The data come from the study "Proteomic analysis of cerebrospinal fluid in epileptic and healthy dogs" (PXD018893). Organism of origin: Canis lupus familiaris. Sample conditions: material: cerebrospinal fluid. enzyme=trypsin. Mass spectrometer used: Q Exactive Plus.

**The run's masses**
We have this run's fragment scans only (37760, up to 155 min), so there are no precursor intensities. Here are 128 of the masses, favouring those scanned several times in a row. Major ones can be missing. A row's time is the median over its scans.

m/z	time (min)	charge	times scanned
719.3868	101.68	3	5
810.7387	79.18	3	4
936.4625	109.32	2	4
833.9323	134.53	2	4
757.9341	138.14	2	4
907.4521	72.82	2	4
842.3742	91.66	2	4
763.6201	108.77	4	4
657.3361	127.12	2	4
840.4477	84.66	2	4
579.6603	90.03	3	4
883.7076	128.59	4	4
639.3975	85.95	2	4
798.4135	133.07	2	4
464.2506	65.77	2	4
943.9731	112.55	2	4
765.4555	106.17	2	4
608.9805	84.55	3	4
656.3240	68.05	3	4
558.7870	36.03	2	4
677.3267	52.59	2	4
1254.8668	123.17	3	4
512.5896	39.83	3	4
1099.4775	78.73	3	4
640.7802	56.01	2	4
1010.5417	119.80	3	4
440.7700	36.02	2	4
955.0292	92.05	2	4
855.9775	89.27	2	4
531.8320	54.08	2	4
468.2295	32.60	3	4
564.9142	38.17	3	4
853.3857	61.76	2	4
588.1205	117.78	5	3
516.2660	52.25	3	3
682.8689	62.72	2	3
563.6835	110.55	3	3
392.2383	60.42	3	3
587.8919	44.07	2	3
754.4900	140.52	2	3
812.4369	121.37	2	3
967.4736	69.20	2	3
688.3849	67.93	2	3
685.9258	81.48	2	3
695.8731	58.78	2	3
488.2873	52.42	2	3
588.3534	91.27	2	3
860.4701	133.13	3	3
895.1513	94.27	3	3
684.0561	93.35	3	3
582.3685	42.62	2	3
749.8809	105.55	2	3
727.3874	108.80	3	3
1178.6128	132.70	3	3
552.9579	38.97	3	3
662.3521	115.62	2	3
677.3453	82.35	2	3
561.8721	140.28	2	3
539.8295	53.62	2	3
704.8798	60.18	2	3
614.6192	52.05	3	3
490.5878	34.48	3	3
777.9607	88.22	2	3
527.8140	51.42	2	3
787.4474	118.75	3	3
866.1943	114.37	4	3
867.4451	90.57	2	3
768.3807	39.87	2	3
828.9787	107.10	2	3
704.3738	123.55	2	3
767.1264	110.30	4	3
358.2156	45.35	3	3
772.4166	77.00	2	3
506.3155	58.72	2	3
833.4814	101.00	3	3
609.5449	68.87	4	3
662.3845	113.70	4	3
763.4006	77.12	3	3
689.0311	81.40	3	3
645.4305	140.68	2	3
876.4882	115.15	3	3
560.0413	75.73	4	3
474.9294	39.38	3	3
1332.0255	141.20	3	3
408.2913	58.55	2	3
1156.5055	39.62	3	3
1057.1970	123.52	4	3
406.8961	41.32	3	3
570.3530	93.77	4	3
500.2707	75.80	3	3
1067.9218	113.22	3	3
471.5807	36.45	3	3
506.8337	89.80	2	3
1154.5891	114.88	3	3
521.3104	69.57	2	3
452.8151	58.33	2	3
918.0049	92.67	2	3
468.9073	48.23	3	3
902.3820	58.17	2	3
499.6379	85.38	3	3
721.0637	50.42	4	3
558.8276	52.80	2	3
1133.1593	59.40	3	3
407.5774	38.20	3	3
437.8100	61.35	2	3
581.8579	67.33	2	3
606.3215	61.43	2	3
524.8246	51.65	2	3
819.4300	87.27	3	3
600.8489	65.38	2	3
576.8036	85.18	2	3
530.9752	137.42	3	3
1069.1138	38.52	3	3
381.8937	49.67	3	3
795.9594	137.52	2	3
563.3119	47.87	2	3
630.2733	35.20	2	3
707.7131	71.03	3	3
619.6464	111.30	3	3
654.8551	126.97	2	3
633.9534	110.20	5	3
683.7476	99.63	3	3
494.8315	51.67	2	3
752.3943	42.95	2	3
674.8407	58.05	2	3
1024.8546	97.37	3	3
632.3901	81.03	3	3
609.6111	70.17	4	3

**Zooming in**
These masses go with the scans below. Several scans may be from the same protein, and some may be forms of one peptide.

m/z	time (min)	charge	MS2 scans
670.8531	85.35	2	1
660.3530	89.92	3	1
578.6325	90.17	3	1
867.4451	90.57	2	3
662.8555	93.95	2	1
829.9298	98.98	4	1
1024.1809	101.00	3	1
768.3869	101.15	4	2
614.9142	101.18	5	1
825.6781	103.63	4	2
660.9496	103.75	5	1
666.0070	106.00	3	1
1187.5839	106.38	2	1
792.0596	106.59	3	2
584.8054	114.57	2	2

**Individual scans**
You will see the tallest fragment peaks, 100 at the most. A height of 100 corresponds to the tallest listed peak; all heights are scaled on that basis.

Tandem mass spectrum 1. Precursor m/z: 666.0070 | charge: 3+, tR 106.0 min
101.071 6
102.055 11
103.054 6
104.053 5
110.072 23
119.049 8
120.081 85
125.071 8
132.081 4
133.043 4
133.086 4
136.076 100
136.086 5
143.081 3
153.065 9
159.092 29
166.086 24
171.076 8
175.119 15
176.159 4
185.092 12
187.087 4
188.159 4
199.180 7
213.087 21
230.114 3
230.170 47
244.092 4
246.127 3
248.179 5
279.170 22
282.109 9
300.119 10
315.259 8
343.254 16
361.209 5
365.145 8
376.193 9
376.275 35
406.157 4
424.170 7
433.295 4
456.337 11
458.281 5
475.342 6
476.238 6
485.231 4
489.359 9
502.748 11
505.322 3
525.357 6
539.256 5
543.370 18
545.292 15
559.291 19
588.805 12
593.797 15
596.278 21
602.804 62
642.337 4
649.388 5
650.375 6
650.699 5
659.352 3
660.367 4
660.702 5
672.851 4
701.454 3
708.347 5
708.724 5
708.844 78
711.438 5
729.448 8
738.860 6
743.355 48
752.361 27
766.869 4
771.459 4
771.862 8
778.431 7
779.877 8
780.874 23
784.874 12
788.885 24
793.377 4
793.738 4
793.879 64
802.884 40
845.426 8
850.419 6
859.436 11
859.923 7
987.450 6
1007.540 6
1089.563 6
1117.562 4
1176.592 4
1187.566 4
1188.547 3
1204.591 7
Peptide: (+229.16)-MDRPMSGISPDSTLLF
Match probability: 0.99
Lower-ranked matches: none found
From: Angiotensinogen (AGT, A0A8C0NFU3)
Fragment assignments: Imm-M = 104.053, Imm-F = 120.081, y1 = 166.086, int. SP = 185.092, int. PD = 213.087, whole tag = 230.170, y2 = 279.170, int. SPD-H2O = 282.109, int. SPD = 300.119, b1 = 361.209, b2 = 476.238, b7++ = 502.748, b8++ = 559.291, b9-H2O++ = 593.797, b9++ = 602.804, b11++ = 708.844, b12-H2O++ = 743.355, b12++ = 752.361, b13-H2O++ = 793.879, b13++ = 802.884, b14-H2O++ = 850.419, b7-NH3 = 987.450, b8 = 1117.562, b9-NH3 = 1187.566, b9 = 1204.591

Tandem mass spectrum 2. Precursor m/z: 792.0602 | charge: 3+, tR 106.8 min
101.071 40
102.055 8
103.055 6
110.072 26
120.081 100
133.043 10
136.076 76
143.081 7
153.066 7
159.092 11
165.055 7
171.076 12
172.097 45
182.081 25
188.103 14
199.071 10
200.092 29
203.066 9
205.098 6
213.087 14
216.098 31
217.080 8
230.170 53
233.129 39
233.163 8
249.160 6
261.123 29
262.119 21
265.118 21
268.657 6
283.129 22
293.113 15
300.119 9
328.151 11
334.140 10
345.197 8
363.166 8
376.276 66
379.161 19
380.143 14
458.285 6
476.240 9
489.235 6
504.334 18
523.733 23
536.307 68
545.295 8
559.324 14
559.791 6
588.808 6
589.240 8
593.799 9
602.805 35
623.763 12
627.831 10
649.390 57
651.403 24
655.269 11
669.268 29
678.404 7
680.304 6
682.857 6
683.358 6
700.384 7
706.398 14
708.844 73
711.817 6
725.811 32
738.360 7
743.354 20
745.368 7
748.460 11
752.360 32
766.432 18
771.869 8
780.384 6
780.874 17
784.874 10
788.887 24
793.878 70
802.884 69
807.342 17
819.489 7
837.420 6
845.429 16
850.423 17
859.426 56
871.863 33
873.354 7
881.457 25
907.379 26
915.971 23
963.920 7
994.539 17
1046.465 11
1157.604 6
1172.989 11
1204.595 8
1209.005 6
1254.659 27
Relative to scan 1, the neutral mass is about 378.16 Da heavier. Recurring here: that scan's b2, b9, b9++, b11++, b12++ and b13++.
Peptide: (+229.16)-MDRPMSGISPDSTLLFNTY
Match probability: 0.99
Lower-ranked matches: none found
From: Angiotensinogen (AGT, A0A8C0NFU3)
Fragment assignments: Imm-F = 120.081, Imm-Y = 136.076, y1 = 182.081, whole tag = 230.170, y2-H2O = 265.118, y2 = 283.129, int. SPD = 300.119, int. FNT = 363.166, y3-H2O = 379.161, y3-NH3 = 380.143, b2 = 476.240, b9-H2O++ = 593.799, b9++ = 602.805, b11++ = 708.844, b12-H2O++ = 743.354, b12++ = 752.360, b13-H2O++ = 793.878, b13++ = 802.884, b14-H2O++ = 850.423, b14++ = 859.426, b15++ = 915.971, b9 = 1204.595

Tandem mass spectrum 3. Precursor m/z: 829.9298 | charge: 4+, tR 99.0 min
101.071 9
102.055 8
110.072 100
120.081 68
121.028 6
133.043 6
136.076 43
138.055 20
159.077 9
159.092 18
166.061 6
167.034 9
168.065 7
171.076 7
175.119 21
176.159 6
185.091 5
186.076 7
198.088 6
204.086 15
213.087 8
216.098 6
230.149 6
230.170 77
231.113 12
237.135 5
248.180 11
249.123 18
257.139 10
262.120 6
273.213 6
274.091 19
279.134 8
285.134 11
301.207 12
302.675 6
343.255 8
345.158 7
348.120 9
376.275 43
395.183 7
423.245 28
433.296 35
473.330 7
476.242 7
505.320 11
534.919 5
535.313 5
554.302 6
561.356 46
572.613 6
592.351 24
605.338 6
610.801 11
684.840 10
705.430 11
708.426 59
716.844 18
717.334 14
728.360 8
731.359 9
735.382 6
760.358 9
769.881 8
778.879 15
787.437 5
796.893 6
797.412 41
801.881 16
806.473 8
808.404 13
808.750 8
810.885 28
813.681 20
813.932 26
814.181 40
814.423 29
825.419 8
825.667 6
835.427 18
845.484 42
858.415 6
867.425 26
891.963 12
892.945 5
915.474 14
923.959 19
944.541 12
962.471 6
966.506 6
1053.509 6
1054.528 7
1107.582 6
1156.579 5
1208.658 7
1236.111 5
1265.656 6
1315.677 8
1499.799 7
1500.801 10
Peptide: (+229.16)-M(+15.99)DRPMSGISPDSTLLFNTYVHFQGK(+229.16) selected as M+1
Match probability: 0.55
Lower-ranked matches: (+229.16)-MDRPM(+15.99)SGISPDSTLLFNTYVHFQGK(+229.16) selected as M+1 - 0.20; (+229.16)-MDRP(+15.99)MSGISPDSTLLFNTYVHFQGK(+229.16) selected as M+1 - 0.20
From: Angiotensinogen (AGT, A0A8C0NFU3)
Fragment assignments, taking the likeliest candidate: Imm-Q = 101.071, Imm-H = 110.072, Imm-F = 120.081, Imm-Y = 136.076, int. SP = 185.091, int. NT-H2O = 198.088, int. PD = 213.087, int. NT = 216.098, whole tag = 230.170, int. VH = 237.135, int. HF-CO = 257.139, int. FN = 262.120, int. HF = 285.134, y1 = 376.275, y5++ = 423.245, y2 = 433.296, y7++ = 554.302, y3 = 561.356, b9++ = 610.801, y4 = 708.426, b11++ = 716.844, b4-NH3 = 728.360, y10++ = 735.382, b12++ = 760.358, b13-H2O++ = 801.881, b13++ = 810.885, parent-CH4SO++++ = 813.681, parent-CH4SO++++ isotope = 813.932, parent-CH4SO++++ 2nd isotope = 814.181, parent-NH3++++ = 825.419, parent-NH3++++ isotope = 825.667, y5 = 845.484, b5-H2O = 858.415, b14++ = 867.425, b15++ = 923.959, y6 = 944.541, b17++ = 1054.528, y8 = 1208.658, b20++ = 1236.111

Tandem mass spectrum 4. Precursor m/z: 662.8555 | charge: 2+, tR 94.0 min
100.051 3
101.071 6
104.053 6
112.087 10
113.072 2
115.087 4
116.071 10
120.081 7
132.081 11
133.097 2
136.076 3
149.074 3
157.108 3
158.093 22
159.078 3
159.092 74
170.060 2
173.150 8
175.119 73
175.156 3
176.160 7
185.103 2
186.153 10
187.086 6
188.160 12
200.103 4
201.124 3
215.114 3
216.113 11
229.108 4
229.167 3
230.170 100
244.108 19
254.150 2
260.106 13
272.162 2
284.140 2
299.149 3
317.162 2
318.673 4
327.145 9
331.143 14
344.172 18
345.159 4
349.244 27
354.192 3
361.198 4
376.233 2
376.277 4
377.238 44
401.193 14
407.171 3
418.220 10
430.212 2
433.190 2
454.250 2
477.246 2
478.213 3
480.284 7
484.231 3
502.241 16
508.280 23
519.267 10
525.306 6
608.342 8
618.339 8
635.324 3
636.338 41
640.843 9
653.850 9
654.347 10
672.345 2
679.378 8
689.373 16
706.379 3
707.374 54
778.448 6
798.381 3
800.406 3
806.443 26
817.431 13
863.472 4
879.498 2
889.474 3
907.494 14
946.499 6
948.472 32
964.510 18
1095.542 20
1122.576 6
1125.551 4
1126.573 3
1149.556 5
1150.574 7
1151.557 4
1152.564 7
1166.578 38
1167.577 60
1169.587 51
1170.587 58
Peptide: (+229.16)-FMQAVTGWR
Match probability: 0.99
Lower-ranked matches: none found
From: Angiotensinogen (AGT, A0A8C0NFU3)
Fragment assignments: Imm-Q = 101.071, Imm-M = 104.053, Imm-R-NH3 = 112.087, Imm-F = 120.081, y1-H2O = 157.108, y1-NH3 = 158.093, Imm-W = 159.092, y1 = 175.119, int. QA = 200.103, int. VT = 201.124, int. GW-CO = 216.113, whole tag = 230.170, int. GW = 244.108, int. AVT-H2O = 254.150, int. MQ = 260.106, int. AVT = 272.162, int. MQA = 331.143, y2-NH3 = 344.172, a1 = 349.244, y2 = 361.198, b1 = 377.238, y3-NH3 = 401.193, y3 = 418.220, int. MQAV = 430.212, a2 = 480.284, y4-NH3 = 502.241, b2 = 508.280, y4 = 519.267, a3 = 608.342, y5 = 618.339, b3 = 636.338, parent-H2O++ = 653.850, parent-NH3++ = 654.347, y6-NH3 = 672.345, a4 = 679.378, y6 = 689.373, b4 = 707.374, a5 = 778.448, y7-NH3 = 800.406, b5 = 806.443, y7 = 817.431, a6 = 879.498, b6-H2O = 889.474, b6 = 907.494, b7-H2O = 946.499, y8 = 948.472, b7 = 964.510

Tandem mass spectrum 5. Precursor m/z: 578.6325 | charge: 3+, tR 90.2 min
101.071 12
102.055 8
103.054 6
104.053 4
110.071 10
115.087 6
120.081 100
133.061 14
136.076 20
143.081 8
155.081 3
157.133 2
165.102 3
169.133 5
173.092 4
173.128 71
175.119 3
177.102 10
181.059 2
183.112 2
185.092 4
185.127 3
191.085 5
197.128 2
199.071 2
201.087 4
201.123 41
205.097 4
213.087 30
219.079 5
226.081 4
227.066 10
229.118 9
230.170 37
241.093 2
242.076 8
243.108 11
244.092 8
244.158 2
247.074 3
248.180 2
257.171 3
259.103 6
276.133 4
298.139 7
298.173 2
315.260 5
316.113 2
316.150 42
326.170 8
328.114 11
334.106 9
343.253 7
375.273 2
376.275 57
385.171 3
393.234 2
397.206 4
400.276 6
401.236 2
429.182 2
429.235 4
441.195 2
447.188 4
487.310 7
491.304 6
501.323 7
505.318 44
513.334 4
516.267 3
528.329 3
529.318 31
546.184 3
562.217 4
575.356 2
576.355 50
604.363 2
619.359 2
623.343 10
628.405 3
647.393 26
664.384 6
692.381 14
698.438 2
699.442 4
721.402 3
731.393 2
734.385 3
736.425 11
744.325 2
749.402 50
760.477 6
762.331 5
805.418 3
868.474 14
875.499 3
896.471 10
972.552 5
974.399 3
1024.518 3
Peptide: SLDLSMDPDLAAEK(+229.16)
Match probability: 0.99
Lower-ranked matches: none found
From: Angiotensinogen (AGT, A0A8C0NFU3)
Fragment assignments: Imm-E = 102.055, Imm-M = 104.053, a2 = 173.128, b2-H2O = 183.112, b2 = 201.123, whole tag = 230.170, y2-H2O++ = 244.158, b3-H2O = 298.139, b3 = 316.150, int. PDL = 326.170, int. DPD = 328.114, int. SMD = 334.106, y1 = 376.275, int. PDLA = 397.206, b4 = 429.235, int. DPDL = 441.195, int. DLSM = 447.188, y2-H2O = 487.310, y2 = 505.318, b5 = 516.267, y3 = 576.355, y4 = 647.393, b7-H2O = 744.325, y5 = 760.477, b7 = 762.331, y6 = 875.499, y7 = 972.552

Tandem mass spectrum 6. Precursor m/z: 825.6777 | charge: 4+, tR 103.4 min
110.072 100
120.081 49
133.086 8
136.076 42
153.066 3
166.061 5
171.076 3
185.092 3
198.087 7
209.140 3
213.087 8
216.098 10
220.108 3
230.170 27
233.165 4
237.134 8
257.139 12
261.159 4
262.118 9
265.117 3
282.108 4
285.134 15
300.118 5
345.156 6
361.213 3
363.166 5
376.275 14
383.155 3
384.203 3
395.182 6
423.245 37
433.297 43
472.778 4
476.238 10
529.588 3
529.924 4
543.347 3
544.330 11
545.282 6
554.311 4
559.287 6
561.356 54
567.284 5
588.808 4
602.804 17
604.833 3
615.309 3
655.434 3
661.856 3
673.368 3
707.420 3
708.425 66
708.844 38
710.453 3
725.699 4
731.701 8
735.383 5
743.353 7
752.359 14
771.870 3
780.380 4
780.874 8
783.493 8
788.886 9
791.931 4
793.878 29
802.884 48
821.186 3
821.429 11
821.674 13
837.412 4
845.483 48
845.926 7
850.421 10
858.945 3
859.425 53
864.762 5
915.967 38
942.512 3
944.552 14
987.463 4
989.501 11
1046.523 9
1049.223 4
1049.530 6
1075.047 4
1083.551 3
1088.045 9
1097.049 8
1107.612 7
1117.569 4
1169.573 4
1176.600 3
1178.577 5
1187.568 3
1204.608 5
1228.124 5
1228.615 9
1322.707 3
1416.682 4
Relative to scan 2, the neutral mass is about 925.52 Da heavier. Recurring here: that scan's b2, b9, b9++, b11++, b12++, b13++, b14++ and b15++. Moved by the same mass: that scan's y1 to 1107.612 (y7 here).
Peptide: (+229.16)-MDRPMSGISPDSTLLFNTYVHFQGK(+229.16)
Match probability: 0.99
Lower-ranked matches: none found
From: Angiotensinogen (AGT, A0A8C0NFU3)
Fragment assignments: Imm-H = 110.072, Imm-F = 120.081, Imm-Y = 136.076, int. SP = 185.092, int. NT-H2O = 198.087, int. VH-CO = 209.140, int. PD = 213.087, int. NT = 216.098, whole tag = 230.170, int. LF-CO = 233.165, int. VH = 237.134, int. HF-CO = 257.139, int. LF = 261.159, int. FN = 262.118, int. TY = 265.117, int. SPD-H2O = 282.108, int. HF = 285.134, int. SPD = 300.118, int. FNT-H2O = 345.156, b1 = 361.213, int. FNT = 363.166, y1 = 376.275, int. VHF = 384.203, y5++ = 423.245, y2 = 433.297, y6++ = 472.778, b2 = 476.238, y3-H2O = 543.347, y3-NH3 = 544.330, y7++ = 554.311, b8++ = 559.287, y3 = 561.356, b9++ = 602.804, y8++ = 604.833, b3-NH3 = 615.309, y9++ = 661.856, y4 = 708.425, b11++ = 708.844, b12-H2O++ = 743.353, b12++ = 752.359, y11++ = 791.931, b13-H2O++ = 793.878, b13++ = 802.884, parent-NH3++++ = 821.429, parent-NH3++++ isotope = 821.674, y5 = 845.483, b14-H2O++ = 850.421, b14++ = 859.425, b21+++ = 864.762, b15++ = 915.967, y14++ = 942.512, y6 = 944.552, b7-NH3 = 987.463, b16++ = 989.501, b17++ = 1046.523, y17-NH3++ = 1083.551, b18-H2O++ = 1088.045, b18++ = 1097.049, y7 = 1107.612, b8 = 1117.569, b19-H2O++ = 1169.573, a9 = 1176.600, b19++ = 1178.577, b9-NH3 = 1187.568, b9 = 1204.608, b20++ = 1228.124, y9 = 1322.707, b11 = 1416.682

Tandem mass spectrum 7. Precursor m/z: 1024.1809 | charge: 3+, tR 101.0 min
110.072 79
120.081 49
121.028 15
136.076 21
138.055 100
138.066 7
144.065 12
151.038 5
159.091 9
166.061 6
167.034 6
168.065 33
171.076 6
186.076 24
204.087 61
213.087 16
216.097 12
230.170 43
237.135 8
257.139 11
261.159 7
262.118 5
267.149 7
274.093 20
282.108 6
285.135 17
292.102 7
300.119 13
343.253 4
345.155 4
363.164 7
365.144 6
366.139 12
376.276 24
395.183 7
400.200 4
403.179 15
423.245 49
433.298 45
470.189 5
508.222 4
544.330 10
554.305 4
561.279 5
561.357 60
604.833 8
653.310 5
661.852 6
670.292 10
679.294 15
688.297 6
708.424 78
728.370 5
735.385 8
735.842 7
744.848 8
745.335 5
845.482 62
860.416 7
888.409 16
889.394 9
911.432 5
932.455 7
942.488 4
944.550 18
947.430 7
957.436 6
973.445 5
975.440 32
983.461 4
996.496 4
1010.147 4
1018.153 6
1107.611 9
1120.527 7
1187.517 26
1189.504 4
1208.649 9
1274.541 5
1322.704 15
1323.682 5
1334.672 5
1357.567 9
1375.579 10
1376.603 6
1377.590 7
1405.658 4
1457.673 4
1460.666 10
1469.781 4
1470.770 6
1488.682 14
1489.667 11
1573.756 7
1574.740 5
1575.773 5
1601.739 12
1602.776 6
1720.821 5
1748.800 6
Relative to scan 6, the neutral mass is about 229.16 Da lighter. Shared peaks include scan 6's y5, y5++, y6, y7, y7++, y8++, y9 and y9++. Moved by the same mass, divided by the ion's charge: that scan's b8 to 888.409, b9 to 975.440, b11 to 1187.517, b13++ to 688.297, b14++ to 744.848.
Peptide: MDRPMSGISPDSTLLFNTYVHFQGK(+229.16)
Match probability: 0.99
Lower-ranked matches: none found
From: Angiotensinogen (AGT, A0A8C0NFU3)
Fragment assignments: Imm-H = 110.072, Imm-F = 120.081, Imm-Y = 136.076, int. PD = 213.087, int. NT = 216.097, whole tag = 230.170, int. VH = 237.135, int. HF-CO = 257.139, int. LF = 261.159, int. FN = 262.118, int. SPD-H2O = 282.108, int. HF = 285.135, int. SPD = 300.119, int. FNT-H2O = 345.155, int. FNT = 363.164, y1 = 376.276, int. YVH = 400.200, b3 = 403.179, y5++ = 423.245, y2 = 433.298, y3-NH3 = 544.330, y7++ = 554.305, y3 = 561.357, y8++ = 604.833, y9++ = 661.852, b13-H2O++ = 679.294, b13++ = 688.297, y4 = 708.424, y10++ = 735.385, b14-H2O++ = 735.842, b14++ = 744.848, y5 = 845.482, a8 = 860.416, b8 = 888.409, y6 = 944.550, b9-H2O = 957.436, b18-H2O++ = 973.445, b9 = 975.440, y7 = 1107.611, b11 = 1187.517, y8 = 1208.649, b12 = 1274.541, y9 = 1322.704, y22++ = 1334.672, b13-H2O = 1357.567, b13 = 1375.579, y10 = 1469.781, b14 = 1488.682, b15 = 1601.739, b16 = 1748.800

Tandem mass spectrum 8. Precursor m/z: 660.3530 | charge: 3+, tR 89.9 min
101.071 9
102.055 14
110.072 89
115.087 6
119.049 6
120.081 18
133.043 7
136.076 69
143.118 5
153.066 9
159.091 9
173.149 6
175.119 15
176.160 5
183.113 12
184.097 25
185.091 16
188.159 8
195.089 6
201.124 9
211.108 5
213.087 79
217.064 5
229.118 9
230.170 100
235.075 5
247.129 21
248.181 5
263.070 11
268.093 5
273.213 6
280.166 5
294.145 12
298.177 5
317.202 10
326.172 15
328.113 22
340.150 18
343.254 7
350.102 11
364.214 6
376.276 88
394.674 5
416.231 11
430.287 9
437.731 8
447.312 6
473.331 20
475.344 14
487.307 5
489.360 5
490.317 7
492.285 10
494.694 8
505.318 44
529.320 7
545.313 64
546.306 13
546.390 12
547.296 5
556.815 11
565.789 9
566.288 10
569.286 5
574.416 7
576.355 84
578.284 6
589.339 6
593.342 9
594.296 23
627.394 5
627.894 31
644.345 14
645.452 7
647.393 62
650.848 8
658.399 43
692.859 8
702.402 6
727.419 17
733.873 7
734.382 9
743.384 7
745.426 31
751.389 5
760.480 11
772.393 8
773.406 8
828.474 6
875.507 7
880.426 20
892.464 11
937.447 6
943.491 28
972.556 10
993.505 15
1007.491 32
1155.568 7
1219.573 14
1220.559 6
Compared with scan 5, the neutral mass is about 245.16 Da heavier. Shared peaks include that scan's y1, y2, y3, y4, y5, y6 and y7. Moved by the same mass: scan 5's b7 to 1007.491.
Peptide: (+229.16)-SLDLSM(+15.99)DPDLAAEK(+229.16)
Match probability: 0.99
Lower-ranked matches: none found
From: Angiotensinogen (AGT, A0A8C0NFU3)
Fragment assignments: Imm-E = 102.055, whole tag = 230.170, y3-NH3++ = 280.166, b1 = 317.202, int. PDL = 326.172, int. DPD = 328.113, int. SM(+15.99)D = 350.102, y1 = 376.276, b2 = 430.287, y2-H2O = 487.307, y2 = 505.318, b3 = 545.313, y3 = 576.355, y4 = 647.393, b4 = 658.399, b5-H2O = 727.419, b5 = 745.426, y5 = 760.480, y6 = 875.507, b6 = 892.464, b7-CH4SO = 943.491, y7 = 972.556, b7 = 1007.491, b9-CH4SO = 1155.568, b9 = 1219.573

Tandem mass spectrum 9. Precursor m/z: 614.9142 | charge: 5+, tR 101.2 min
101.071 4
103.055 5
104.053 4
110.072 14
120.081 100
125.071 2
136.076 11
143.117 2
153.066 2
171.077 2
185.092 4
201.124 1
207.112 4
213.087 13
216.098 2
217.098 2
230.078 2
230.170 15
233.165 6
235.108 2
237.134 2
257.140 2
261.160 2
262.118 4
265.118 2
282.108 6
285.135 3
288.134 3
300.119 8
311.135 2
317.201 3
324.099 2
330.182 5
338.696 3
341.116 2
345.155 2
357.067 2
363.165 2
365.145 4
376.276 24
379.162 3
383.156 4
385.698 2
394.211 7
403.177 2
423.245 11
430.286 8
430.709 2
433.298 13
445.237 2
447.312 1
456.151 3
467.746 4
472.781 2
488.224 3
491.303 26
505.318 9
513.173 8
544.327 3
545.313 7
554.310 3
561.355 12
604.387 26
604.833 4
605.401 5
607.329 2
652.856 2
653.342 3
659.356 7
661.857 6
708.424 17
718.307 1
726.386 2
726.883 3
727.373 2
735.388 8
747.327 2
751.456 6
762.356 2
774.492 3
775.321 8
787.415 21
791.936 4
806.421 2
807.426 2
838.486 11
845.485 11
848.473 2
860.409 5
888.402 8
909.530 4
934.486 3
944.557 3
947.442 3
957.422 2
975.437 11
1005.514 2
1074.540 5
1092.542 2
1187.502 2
Same neutral mass as scan 7, in a different charge state and at about the same time. The peaks in common include scan 7's y4, y5, y5++, y6, y7++, y8++, y9++ and y10++.
Peptide: MDRPMSGISPDSTLLFNTYVHFQGK(+229.16)
Match probability: 0.99
Lower-ranked matches: none found
From: Angiotensinogen (AGT, A0A8C0NFU3)
Fragment assignments: Imm-Q = 101.071, Imm-M = 104.053, Imm-H = 110.072, Imm-F = 120.081, Imm-Y = 136.076, int. SP = 185.092, int. IS = 201.124, int. PD = 213.087, int. NT = 216.098, whole tag = 230.170, int. LF-CO = 233.165, int. VH = 237.134, int. HF-CO = 257.140, int. LF = 261.160, int. FN = 262.118, int. TY = 265.118, int. SPD-H2O = 282.108, int. HF = 285.135, int. SPD = 300.119, int. FNT-H2O = 345.155, int. FNT = 363.165, y1 = 376.276, b7-H2O++ = 379.162, b3 = 403.177, y5++ = 423.245, y2 = 433.298, y6++ = 472.781, b9++ = 488.224, y3-NH3 = 544.327, y7++ = 554.310, y3 = 561.355, y8++ = 604.833, y9-H2O++ = 652.856, y9-NH3++ = 653.342, y9++ = 661.857, y4 = 708.424, b6 = 718.307, y10-H2O++ = 726.386, y10-NH3++ = 726.883, y10++ = 735.388, a7 = 747.327, b7 = 775.321, y11++ = 791.936, y5 = 845.485, y12++ = 848.473, a8 = 860.409, b8 = 888.402, y6 = 944.557, a9 = 947.442, b9-H2O = 957.422, b9 = 975.437

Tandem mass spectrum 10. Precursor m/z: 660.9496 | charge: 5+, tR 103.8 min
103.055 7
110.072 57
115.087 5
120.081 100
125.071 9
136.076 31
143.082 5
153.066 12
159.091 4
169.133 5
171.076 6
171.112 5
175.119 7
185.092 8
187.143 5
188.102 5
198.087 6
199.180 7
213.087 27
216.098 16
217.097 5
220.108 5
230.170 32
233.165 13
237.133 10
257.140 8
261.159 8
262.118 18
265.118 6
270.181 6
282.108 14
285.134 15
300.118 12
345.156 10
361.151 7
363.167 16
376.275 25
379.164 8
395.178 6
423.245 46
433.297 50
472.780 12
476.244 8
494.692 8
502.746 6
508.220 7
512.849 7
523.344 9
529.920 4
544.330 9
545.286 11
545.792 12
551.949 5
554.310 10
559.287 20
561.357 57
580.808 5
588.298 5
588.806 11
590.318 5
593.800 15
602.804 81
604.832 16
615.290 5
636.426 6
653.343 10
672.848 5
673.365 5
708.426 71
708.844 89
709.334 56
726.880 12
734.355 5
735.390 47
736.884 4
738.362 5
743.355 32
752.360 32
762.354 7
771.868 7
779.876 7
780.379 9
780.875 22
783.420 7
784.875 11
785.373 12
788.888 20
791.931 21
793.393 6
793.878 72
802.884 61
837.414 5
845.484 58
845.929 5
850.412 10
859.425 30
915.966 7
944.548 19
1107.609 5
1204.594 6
Peptide: (+229.16)-MDRPMSGISPDSTLLFNTYVHFQGK(+229.16) selected as M+1
Match probability: 0.90
Lower-ranked matches: none found
From: Angiotensinogen (AGT, A0A8C0NFU3)
Fragment assignments: Imm-H = 110.072, Imm-F = 120.081, Imm-Y = 136.076, int. GI = 171.112, int. SP = 185.092, int. NT-CO = 188.102, int. NT-H2O = 198.087, int. PD = 213.087, int. NT = 216.098, whole tag = 230.170, int. LF-CO = 233.165, int. VH = 237.133, int. HF-CO = 257.140, int. LF = 261.159, int. FN = 262.118, int. TY = 265.118, int. SPD-H2O = 282.108, int. HF = 285.134, int. SPD = 300.118, int. FNT-H2O = 345.156, int. NTY-H2O = 361.151, int. FNT = 363.167, y1 = 376.275, int. NTY = 379.164, y5++ = 423.245, y2 = 433.297, y6++ = 472.780, b7++ = 502.746, y3-NH3 = 544.330, y7-NH3++ = 545.792, y7++ = 554.310, b8++ = 559.287, y3 = 561.357, b9-H2O++ = 593.800, b9++ = 602.804, y8++ = 604.832, y9-NH3++ = 653.343, y4 = 708.426, b11++ = 708.844, y10-NH3++ = 726.880, y10++ = 735.390, b12-H2O++ = 743.355, b12++ = 752.360, y11-NH3++ = 783.420, y11++ = 791.931, b13-H2O++ = 793.878, b13++ = 802.884, y5 = 845.484, b14-H2O++ = 850.412, b14++ = 859.425, b15++ = 915.966, y6 = 944.548, y7 = 1107.609, b9 = 1204.594

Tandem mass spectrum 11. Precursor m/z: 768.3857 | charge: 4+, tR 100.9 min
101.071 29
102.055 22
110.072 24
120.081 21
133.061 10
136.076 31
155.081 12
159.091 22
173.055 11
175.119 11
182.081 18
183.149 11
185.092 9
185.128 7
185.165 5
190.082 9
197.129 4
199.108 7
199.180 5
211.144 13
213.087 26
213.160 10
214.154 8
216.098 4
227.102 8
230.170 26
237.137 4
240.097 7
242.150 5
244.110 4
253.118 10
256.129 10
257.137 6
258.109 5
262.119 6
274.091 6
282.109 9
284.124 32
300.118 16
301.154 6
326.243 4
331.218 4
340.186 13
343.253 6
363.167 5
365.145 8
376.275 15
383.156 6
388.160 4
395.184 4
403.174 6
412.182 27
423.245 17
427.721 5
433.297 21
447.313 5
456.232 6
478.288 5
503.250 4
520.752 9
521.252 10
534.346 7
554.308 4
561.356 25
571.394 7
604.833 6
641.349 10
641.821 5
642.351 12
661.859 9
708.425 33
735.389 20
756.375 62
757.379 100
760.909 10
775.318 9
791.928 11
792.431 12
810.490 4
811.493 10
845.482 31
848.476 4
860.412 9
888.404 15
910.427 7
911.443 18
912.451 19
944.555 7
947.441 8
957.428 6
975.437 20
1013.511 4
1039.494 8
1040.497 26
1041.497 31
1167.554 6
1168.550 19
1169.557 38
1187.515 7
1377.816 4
The same neutral mass as scan 7, at another charge and at about the same time. The peaks in common include scan 7's y4, y5, y5++, y6, y7++, y8++, y9++ and y10++.
Peptide: MDRPMSGISPDSTLLFNTYVHFQGK(+229.16)
Match probability: 0.99
Lower-ranked matches: none found
From: Angiotensinogen (AGT, A0A8C0NFU3)
Fragment assignments: Imm-Q = 101.071, Imm-H = 110.072, Imm-F = 120.081, Imm-Y = 136.076, whole tag = 230.170, int. SPD-H2O = 282.109, int. SPD = 300.118, int. FNT = 363.167, y1 = 376.275, b7++ = 388.160, b3 = 403.174, y5++ = 423.245, y2 = 433.297, y7++ = 554.308, y3 = 561.356, y8++ = 604.833, y9++ = 661.859, y4 = 708.425, y10++ = 735.389, b7 = 775.318, y11++ = 791.928, y11++ isotope = 792.431, y5 = 845.482, y12++ = 848.476, a8 = 860.412, b8 = 888.404, y6 = 944.555, a9 = 947.441, b9-H2O = 957.428, b9 = 975.437, b11 = 1187.515

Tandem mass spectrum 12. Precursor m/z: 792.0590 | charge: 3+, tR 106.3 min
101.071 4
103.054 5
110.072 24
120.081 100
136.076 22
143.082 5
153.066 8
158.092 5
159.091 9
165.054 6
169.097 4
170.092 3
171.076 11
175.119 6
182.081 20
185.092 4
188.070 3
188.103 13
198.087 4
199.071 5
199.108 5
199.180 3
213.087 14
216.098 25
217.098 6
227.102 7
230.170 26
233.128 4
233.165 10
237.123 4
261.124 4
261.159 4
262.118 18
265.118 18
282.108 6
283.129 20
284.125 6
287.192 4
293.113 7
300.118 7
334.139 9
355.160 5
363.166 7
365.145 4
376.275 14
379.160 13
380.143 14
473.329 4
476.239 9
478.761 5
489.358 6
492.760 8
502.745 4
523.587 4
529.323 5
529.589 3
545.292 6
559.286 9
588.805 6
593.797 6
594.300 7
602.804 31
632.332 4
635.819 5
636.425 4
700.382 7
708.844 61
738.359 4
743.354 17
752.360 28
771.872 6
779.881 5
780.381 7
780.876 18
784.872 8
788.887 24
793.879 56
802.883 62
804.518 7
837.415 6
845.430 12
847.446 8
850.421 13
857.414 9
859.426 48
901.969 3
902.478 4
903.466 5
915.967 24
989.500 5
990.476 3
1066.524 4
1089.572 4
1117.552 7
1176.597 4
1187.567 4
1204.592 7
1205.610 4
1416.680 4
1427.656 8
Same precursor as scan 2. Shared peaks include scan 2's b9++, b11++, b12++, b13++, b14++, b15++, y1 and y2.
Peptide: (+229.16)-MDRPMSGISPDSTLLFNTY
Match probability: 0.99
Lower-ranked matches: none found
From: Angiotensinogen (AGT, A0A8C0NFU3)
Fragment assignments: Imm-F = 120.081, Imm-Y = 136.076, y1 = 182.081, int. SP = 185.092, int. NT-CO = 188.103, int. NT-H2O = 198.087, int. PD = 213.087, int. NT = 216.098, whole tag = 230.170, int. LF-CO = 233.165, int. LF = 261.159, int. FN = 262.118, y2-H2O = 265.118, int. SPD-H2O = 282.108, y2 = 283.129, int. SPD = 300.118, int. FNT = 363.166, y3-H2O = 379.160, y3-NH3 = 380.143, b2 = 476.239, b7++ = 502.745, b8++ = 559.286, b9-H2O++ = 593.797, b9-H2O++ isotope = 594.300, b9++ = 602.804, b3 = 632.332, b11++ = 708.844, b12-H2O++ = 743.354, b12++ = 752.360, b13-H2O++ = 793.879, b13++ = 802.883, b14-H2O++ = 850.421, b14++ = 859.426, b15++ = 915.967, b16++ = 989.500, b9-NH3 = 1187.567, b9 = 1204.592, b11 = 1416.680

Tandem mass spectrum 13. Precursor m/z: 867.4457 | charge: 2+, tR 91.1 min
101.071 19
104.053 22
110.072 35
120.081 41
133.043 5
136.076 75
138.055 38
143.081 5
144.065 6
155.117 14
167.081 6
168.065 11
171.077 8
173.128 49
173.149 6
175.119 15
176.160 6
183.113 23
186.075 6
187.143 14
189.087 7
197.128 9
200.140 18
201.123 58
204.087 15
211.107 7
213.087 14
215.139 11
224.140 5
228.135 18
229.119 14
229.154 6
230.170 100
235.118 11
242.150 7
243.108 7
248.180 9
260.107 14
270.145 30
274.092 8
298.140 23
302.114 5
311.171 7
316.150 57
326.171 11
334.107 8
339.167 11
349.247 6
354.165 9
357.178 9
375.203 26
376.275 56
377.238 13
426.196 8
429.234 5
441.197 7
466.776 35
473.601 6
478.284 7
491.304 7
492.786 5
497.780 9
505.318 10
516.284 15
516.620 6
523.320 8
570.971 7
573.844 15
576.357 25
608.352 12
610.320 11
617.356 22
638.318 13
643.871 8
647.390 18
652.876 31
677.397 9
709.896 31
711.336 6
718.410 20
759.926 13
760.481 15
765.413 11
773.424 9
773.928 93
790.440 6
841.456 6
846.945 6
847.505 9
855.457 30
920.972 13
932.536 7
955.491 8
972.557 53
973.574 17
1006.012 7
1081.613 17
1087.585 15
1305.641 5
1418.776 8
The same neutral mass as scan 5, at another charge. Shared peaks include scan 5's b3, b4, y1, y2, y3, y4, y5 and y7.
Peptide: SLDLSMDPDLAAEK(+229.16)
Match probability: 0.99
Lower-ranked matches: none found
From: Angiotensinogen (AGT, A0A8C0NFU3)
Fragment assignments: Imm-M = 104.053, a2 = 173.128, b2-H2O = 183.113, b2 = 201.123, whole tag = 230.170, b3-H2O = 298.140, b3 = 316.150, int. PDL = 326.171, int. SMD = 334.107, y1 = 376.275, b4 = 429.234, int. DPDL = 441.197, y2 = 505.318, y3 = 576.357, y4 = 647.390, y5 = 760.481, y7 = 972.557, y8 = 1087.585, y10 = 1305.641

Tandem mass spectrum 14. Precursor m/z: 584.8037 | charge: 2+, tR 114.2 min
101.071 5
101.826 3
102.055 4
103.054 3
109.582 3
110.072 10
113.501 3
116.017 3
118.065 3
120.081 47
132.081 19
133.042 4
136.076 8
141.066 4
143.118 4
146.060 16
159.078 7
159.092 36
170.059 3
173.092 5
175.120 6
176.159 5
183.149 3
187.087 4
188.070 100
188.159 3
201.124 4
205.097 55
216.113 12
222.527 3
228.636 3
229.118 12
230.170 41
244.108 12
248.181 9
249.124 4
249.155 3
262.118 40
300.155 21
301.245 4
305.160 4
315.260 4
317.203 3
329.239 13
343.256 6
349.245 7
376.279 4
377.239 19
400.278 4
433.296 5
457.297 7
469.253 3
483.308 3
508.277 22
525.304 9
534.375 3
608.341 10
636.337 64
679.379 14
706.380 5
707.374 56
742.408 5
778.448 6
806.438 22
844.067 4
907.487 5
Compared with scan 4, this peptide measures about 156.10 Da lighter. Shared peaks include that scan's b1, b2, b3, b4, b5 and b6. Shifted by that mass: that scan's y2 to 205.097 (y1 here), y3 to 262.118 (y2 here).
Peptide: (+229.16)-FMQAVTGW
Match probability: 0.99
Lower-ranked matches: none found
From: Angiotensinogen (AGT, A0A8C0NFU3)
Fragment assignments: Imm-Q = 101.071, Imm-F = 120.081, int. TG-H2O = 141.066, int. TG = 159.078, Imm-W = 159.092, y1-H2O = 187.087, int. VT = 201.124, y1 = 205.097, whole tag = 230.170, y2-H2O = 244.108, y2 = 262.118, a1 = 349.245, b1 = 377.239, b2 = 508.277, a3 = 608.341, b3 = 636.337, a4 = 679.379, b4 = 707.374, a5 = 778.448, b5 = 806.438, b6 = 907.487

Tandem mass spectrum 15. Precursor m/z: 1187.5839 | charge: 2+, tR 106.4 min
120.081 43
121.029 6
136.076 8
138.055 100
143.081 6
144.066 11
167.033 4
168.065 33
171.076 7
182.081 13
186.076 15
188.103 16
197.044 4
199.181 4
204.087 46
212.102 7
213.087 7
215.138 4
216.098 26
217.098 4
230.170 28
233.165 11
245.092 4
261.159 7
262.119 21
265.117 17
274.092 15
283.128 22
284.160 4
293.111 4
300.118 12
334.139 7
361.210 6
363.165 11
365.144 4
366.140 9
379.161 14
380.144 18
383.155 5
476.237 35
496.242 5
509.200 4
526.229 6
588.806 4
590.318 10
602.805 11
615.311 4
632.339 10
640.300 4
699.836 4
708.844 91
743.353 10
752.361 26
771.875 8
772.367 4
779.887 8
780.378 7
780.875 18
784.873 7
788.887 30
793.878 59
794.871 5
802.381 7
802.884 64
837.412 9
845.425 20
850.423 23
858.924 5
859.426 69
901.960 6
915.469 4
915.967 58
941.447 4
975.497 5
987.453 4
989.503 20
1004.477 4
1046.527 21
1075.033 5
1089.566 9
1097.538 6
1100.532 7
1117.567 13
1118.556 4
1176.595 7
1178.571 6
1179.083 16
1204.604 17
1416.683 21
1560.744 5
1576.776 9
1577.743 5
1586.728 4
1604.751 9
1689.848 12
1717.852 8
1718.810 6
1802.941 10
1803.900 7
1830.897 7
The same neutral mass as scan 12, in a different charge state and at about the same time. Shared peaks include that scan's b11++, b12++, b13++, b14++, b15++, b16++, y1 and y2.
Peptide: (+229.16)-MDRPMSGISPDSTLLFNTY
Match probability: 0.99
Lower-ranked matches: none found
From: Angiotensinogen (AGT, A0A8C0NFU3)
Fragment assignments: Imm-F = 120.081, Imm-Y = 136.076, y1 = 182.081, int. NT-CO = 188.103, int. PD = 213.087, int. TL = 215.138, int. NT = 216.098, whole tag = 230.170, int. LF-CO = 233.165, int. LF = 261.159, int. FN = 262.119, y2-H2O = 265.117, y2 = 283.128, int. SPD = 300.118, b1 = 361.210, int. FNT = 363.165, y3-H2O = 379.161, y3-NH3 = 380.144, b2 = 476.237, y4-H2O = 526.229, b9++ = 602.805, b3-NH3 = 615.311, b3 = 632.339, y5-NH3 = 640.300, b11-H2O++ = 699.836, b11++ = 708.844, b12-H2O++ = 743.353, b12++ = 752.361, b13-H2O++ = 793.878, b13++ = 802.884, b14-H2O++ = 850.423, b14++ = 859.426, b15++ = 915.967, b7-NH3 = 987.453, b16++ = 989.503, b7 = 1004.477, b17++ = 1046.527, b8-NH3 = 1100.532, b8 = 1117.567, parent-H2O++ = 1178.571, parent-NH3++ = 1179.083, b9 = 1204.604, b11 = 1416.683, a13 = 1576.776, b13 = 1604.751, a14 = 1689.848, b14 = 1717.852

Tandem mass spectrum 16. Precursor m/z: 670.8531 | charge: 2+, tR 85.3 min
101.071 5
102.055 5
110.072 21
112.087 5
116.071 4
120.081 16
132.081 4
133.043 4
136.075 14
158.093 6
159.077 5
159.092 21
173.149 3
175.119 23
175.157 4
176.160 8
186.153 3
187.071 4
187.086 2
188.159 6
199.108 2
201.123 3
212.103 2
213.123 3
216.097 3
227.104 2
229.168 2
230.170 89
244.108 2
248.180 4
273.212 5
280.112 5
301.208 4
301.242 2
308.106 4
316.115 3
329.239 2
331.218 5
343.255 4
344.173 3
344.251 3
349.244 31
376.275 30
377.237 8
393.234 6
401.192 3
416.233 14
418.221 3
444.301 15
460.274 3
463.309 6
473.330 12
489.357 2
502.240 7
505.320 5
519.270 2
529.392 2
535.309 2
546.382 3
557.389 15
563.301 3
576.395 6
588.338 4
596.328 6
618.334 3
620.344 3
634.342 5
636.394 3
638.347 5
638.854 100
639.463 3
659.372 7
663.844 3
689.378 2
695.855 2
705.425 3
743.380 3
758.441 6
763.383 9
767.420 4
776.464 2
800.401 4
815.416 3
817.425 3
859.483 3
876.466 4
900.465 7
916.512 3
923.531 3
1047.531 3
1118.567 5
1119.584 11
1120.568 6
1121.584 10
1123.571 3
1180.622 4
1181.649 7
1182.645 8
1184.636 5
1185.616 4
Relative to scan 4, this peptide measures about 16.00 Da heavier. The peaks in common include that scan's b1, y1, y3, y4, y5, y6 and y7.
Peptide: (+229.16)-FM(+15.99)QAVTGWR
Match probability: 0.99
Lower-ranked matches: none found
From: Angiotensinogen (AGT, A0A8C0NFU3)
Fragment assignments: Imm-Q = 101.071, Imm-R-NH3 = 112.087, Imm-F = 120.081, y1-NH3 = 158.093, Imm-W = 159.092, y1 = 175.119, whole tag = 230.170, y2-NH3 = 344.173, a1 = 349.244, b1 = 377.237, y3-NH3 = 401.192, y3 = 418.221, b2-CH4SO = 460.274, y4-NH3 = 502.240, y4 = 519.270, b3-CH4SO = 588.338, y5 = 618.334, parent-CH4SO++ = 638.854, b4-CH4SO = 659.372, y6 = 689.378, b5-CH4SO = 758.441, y7-NH3 = 800.401, y7 = 817.425, b6-CH4SO = 859.483, y8-CH4SO = 900.465, b7-CH4SO = 916.512

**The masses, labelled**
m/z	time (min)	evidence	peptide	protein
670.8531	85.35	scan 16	(+229.16)-FM(+15.99)QAVTGWR	AGT
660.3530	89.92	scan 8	(+229.16)-SLDLSM(+15.99)DPDLAAEK(+229.16)	AGT
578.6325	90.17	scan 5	SLDLSMDPDLAAEK(+229.16)	AGT
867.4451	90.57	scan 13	SLDLSMDPDLAAEK(+229.16)	AGT
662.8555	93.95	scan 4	(+229.16)-FMQAVTGWR	AGT
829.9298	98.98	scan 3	(+229.16)-M(+15.99)DRPMSGISPDSTLLFNTYVHFQGK(+229.16) selected as M+1 (site uncertain)	AGT
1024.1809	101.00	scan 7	MDRPMSGISPDSTLLFNTYVHFQGK(+229.16)	AGT
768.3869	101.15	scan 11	MDRPMSGISPDSTLLFNTYVHFQGK(+229.16)	AGT
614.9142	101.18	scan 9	MDRPMSGISPDSTLLFNTYVHFQGK(+229.16)	AGT
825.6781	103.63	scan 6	(+229.16)-MDRPMSGISPDSTLLFNTYVHFQGK(+229.16)	AGT
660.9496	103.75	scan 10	(+229.16)-MDRPMSGISPDSTLLFNTYVHFQGK(+229.16) selected as M+1	AGT
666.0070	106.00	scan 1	(+229.16)-MDRPMSGISPDSTLLF	AGT
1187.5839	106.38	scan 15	(+229.16)-MDRPMSGISPDSTLLFNTY	AGT
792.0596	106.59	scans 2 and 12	(+229.16)-MDRPMSGISPDSTLLFNTY	AGT
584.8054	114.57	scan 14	(+229.16)-FMQAVTGW	AGT

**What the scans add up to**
- Scans 1, 2, 3, 4, 5, 6, 7, 8, 9, 10, 11, 12, 13, 14, 15 and 16: 6 peptides of Angiotensinogen (AGT, A0A8C0NFU3). These scans cover residues 290-303 and 307-340 of its 539 residues.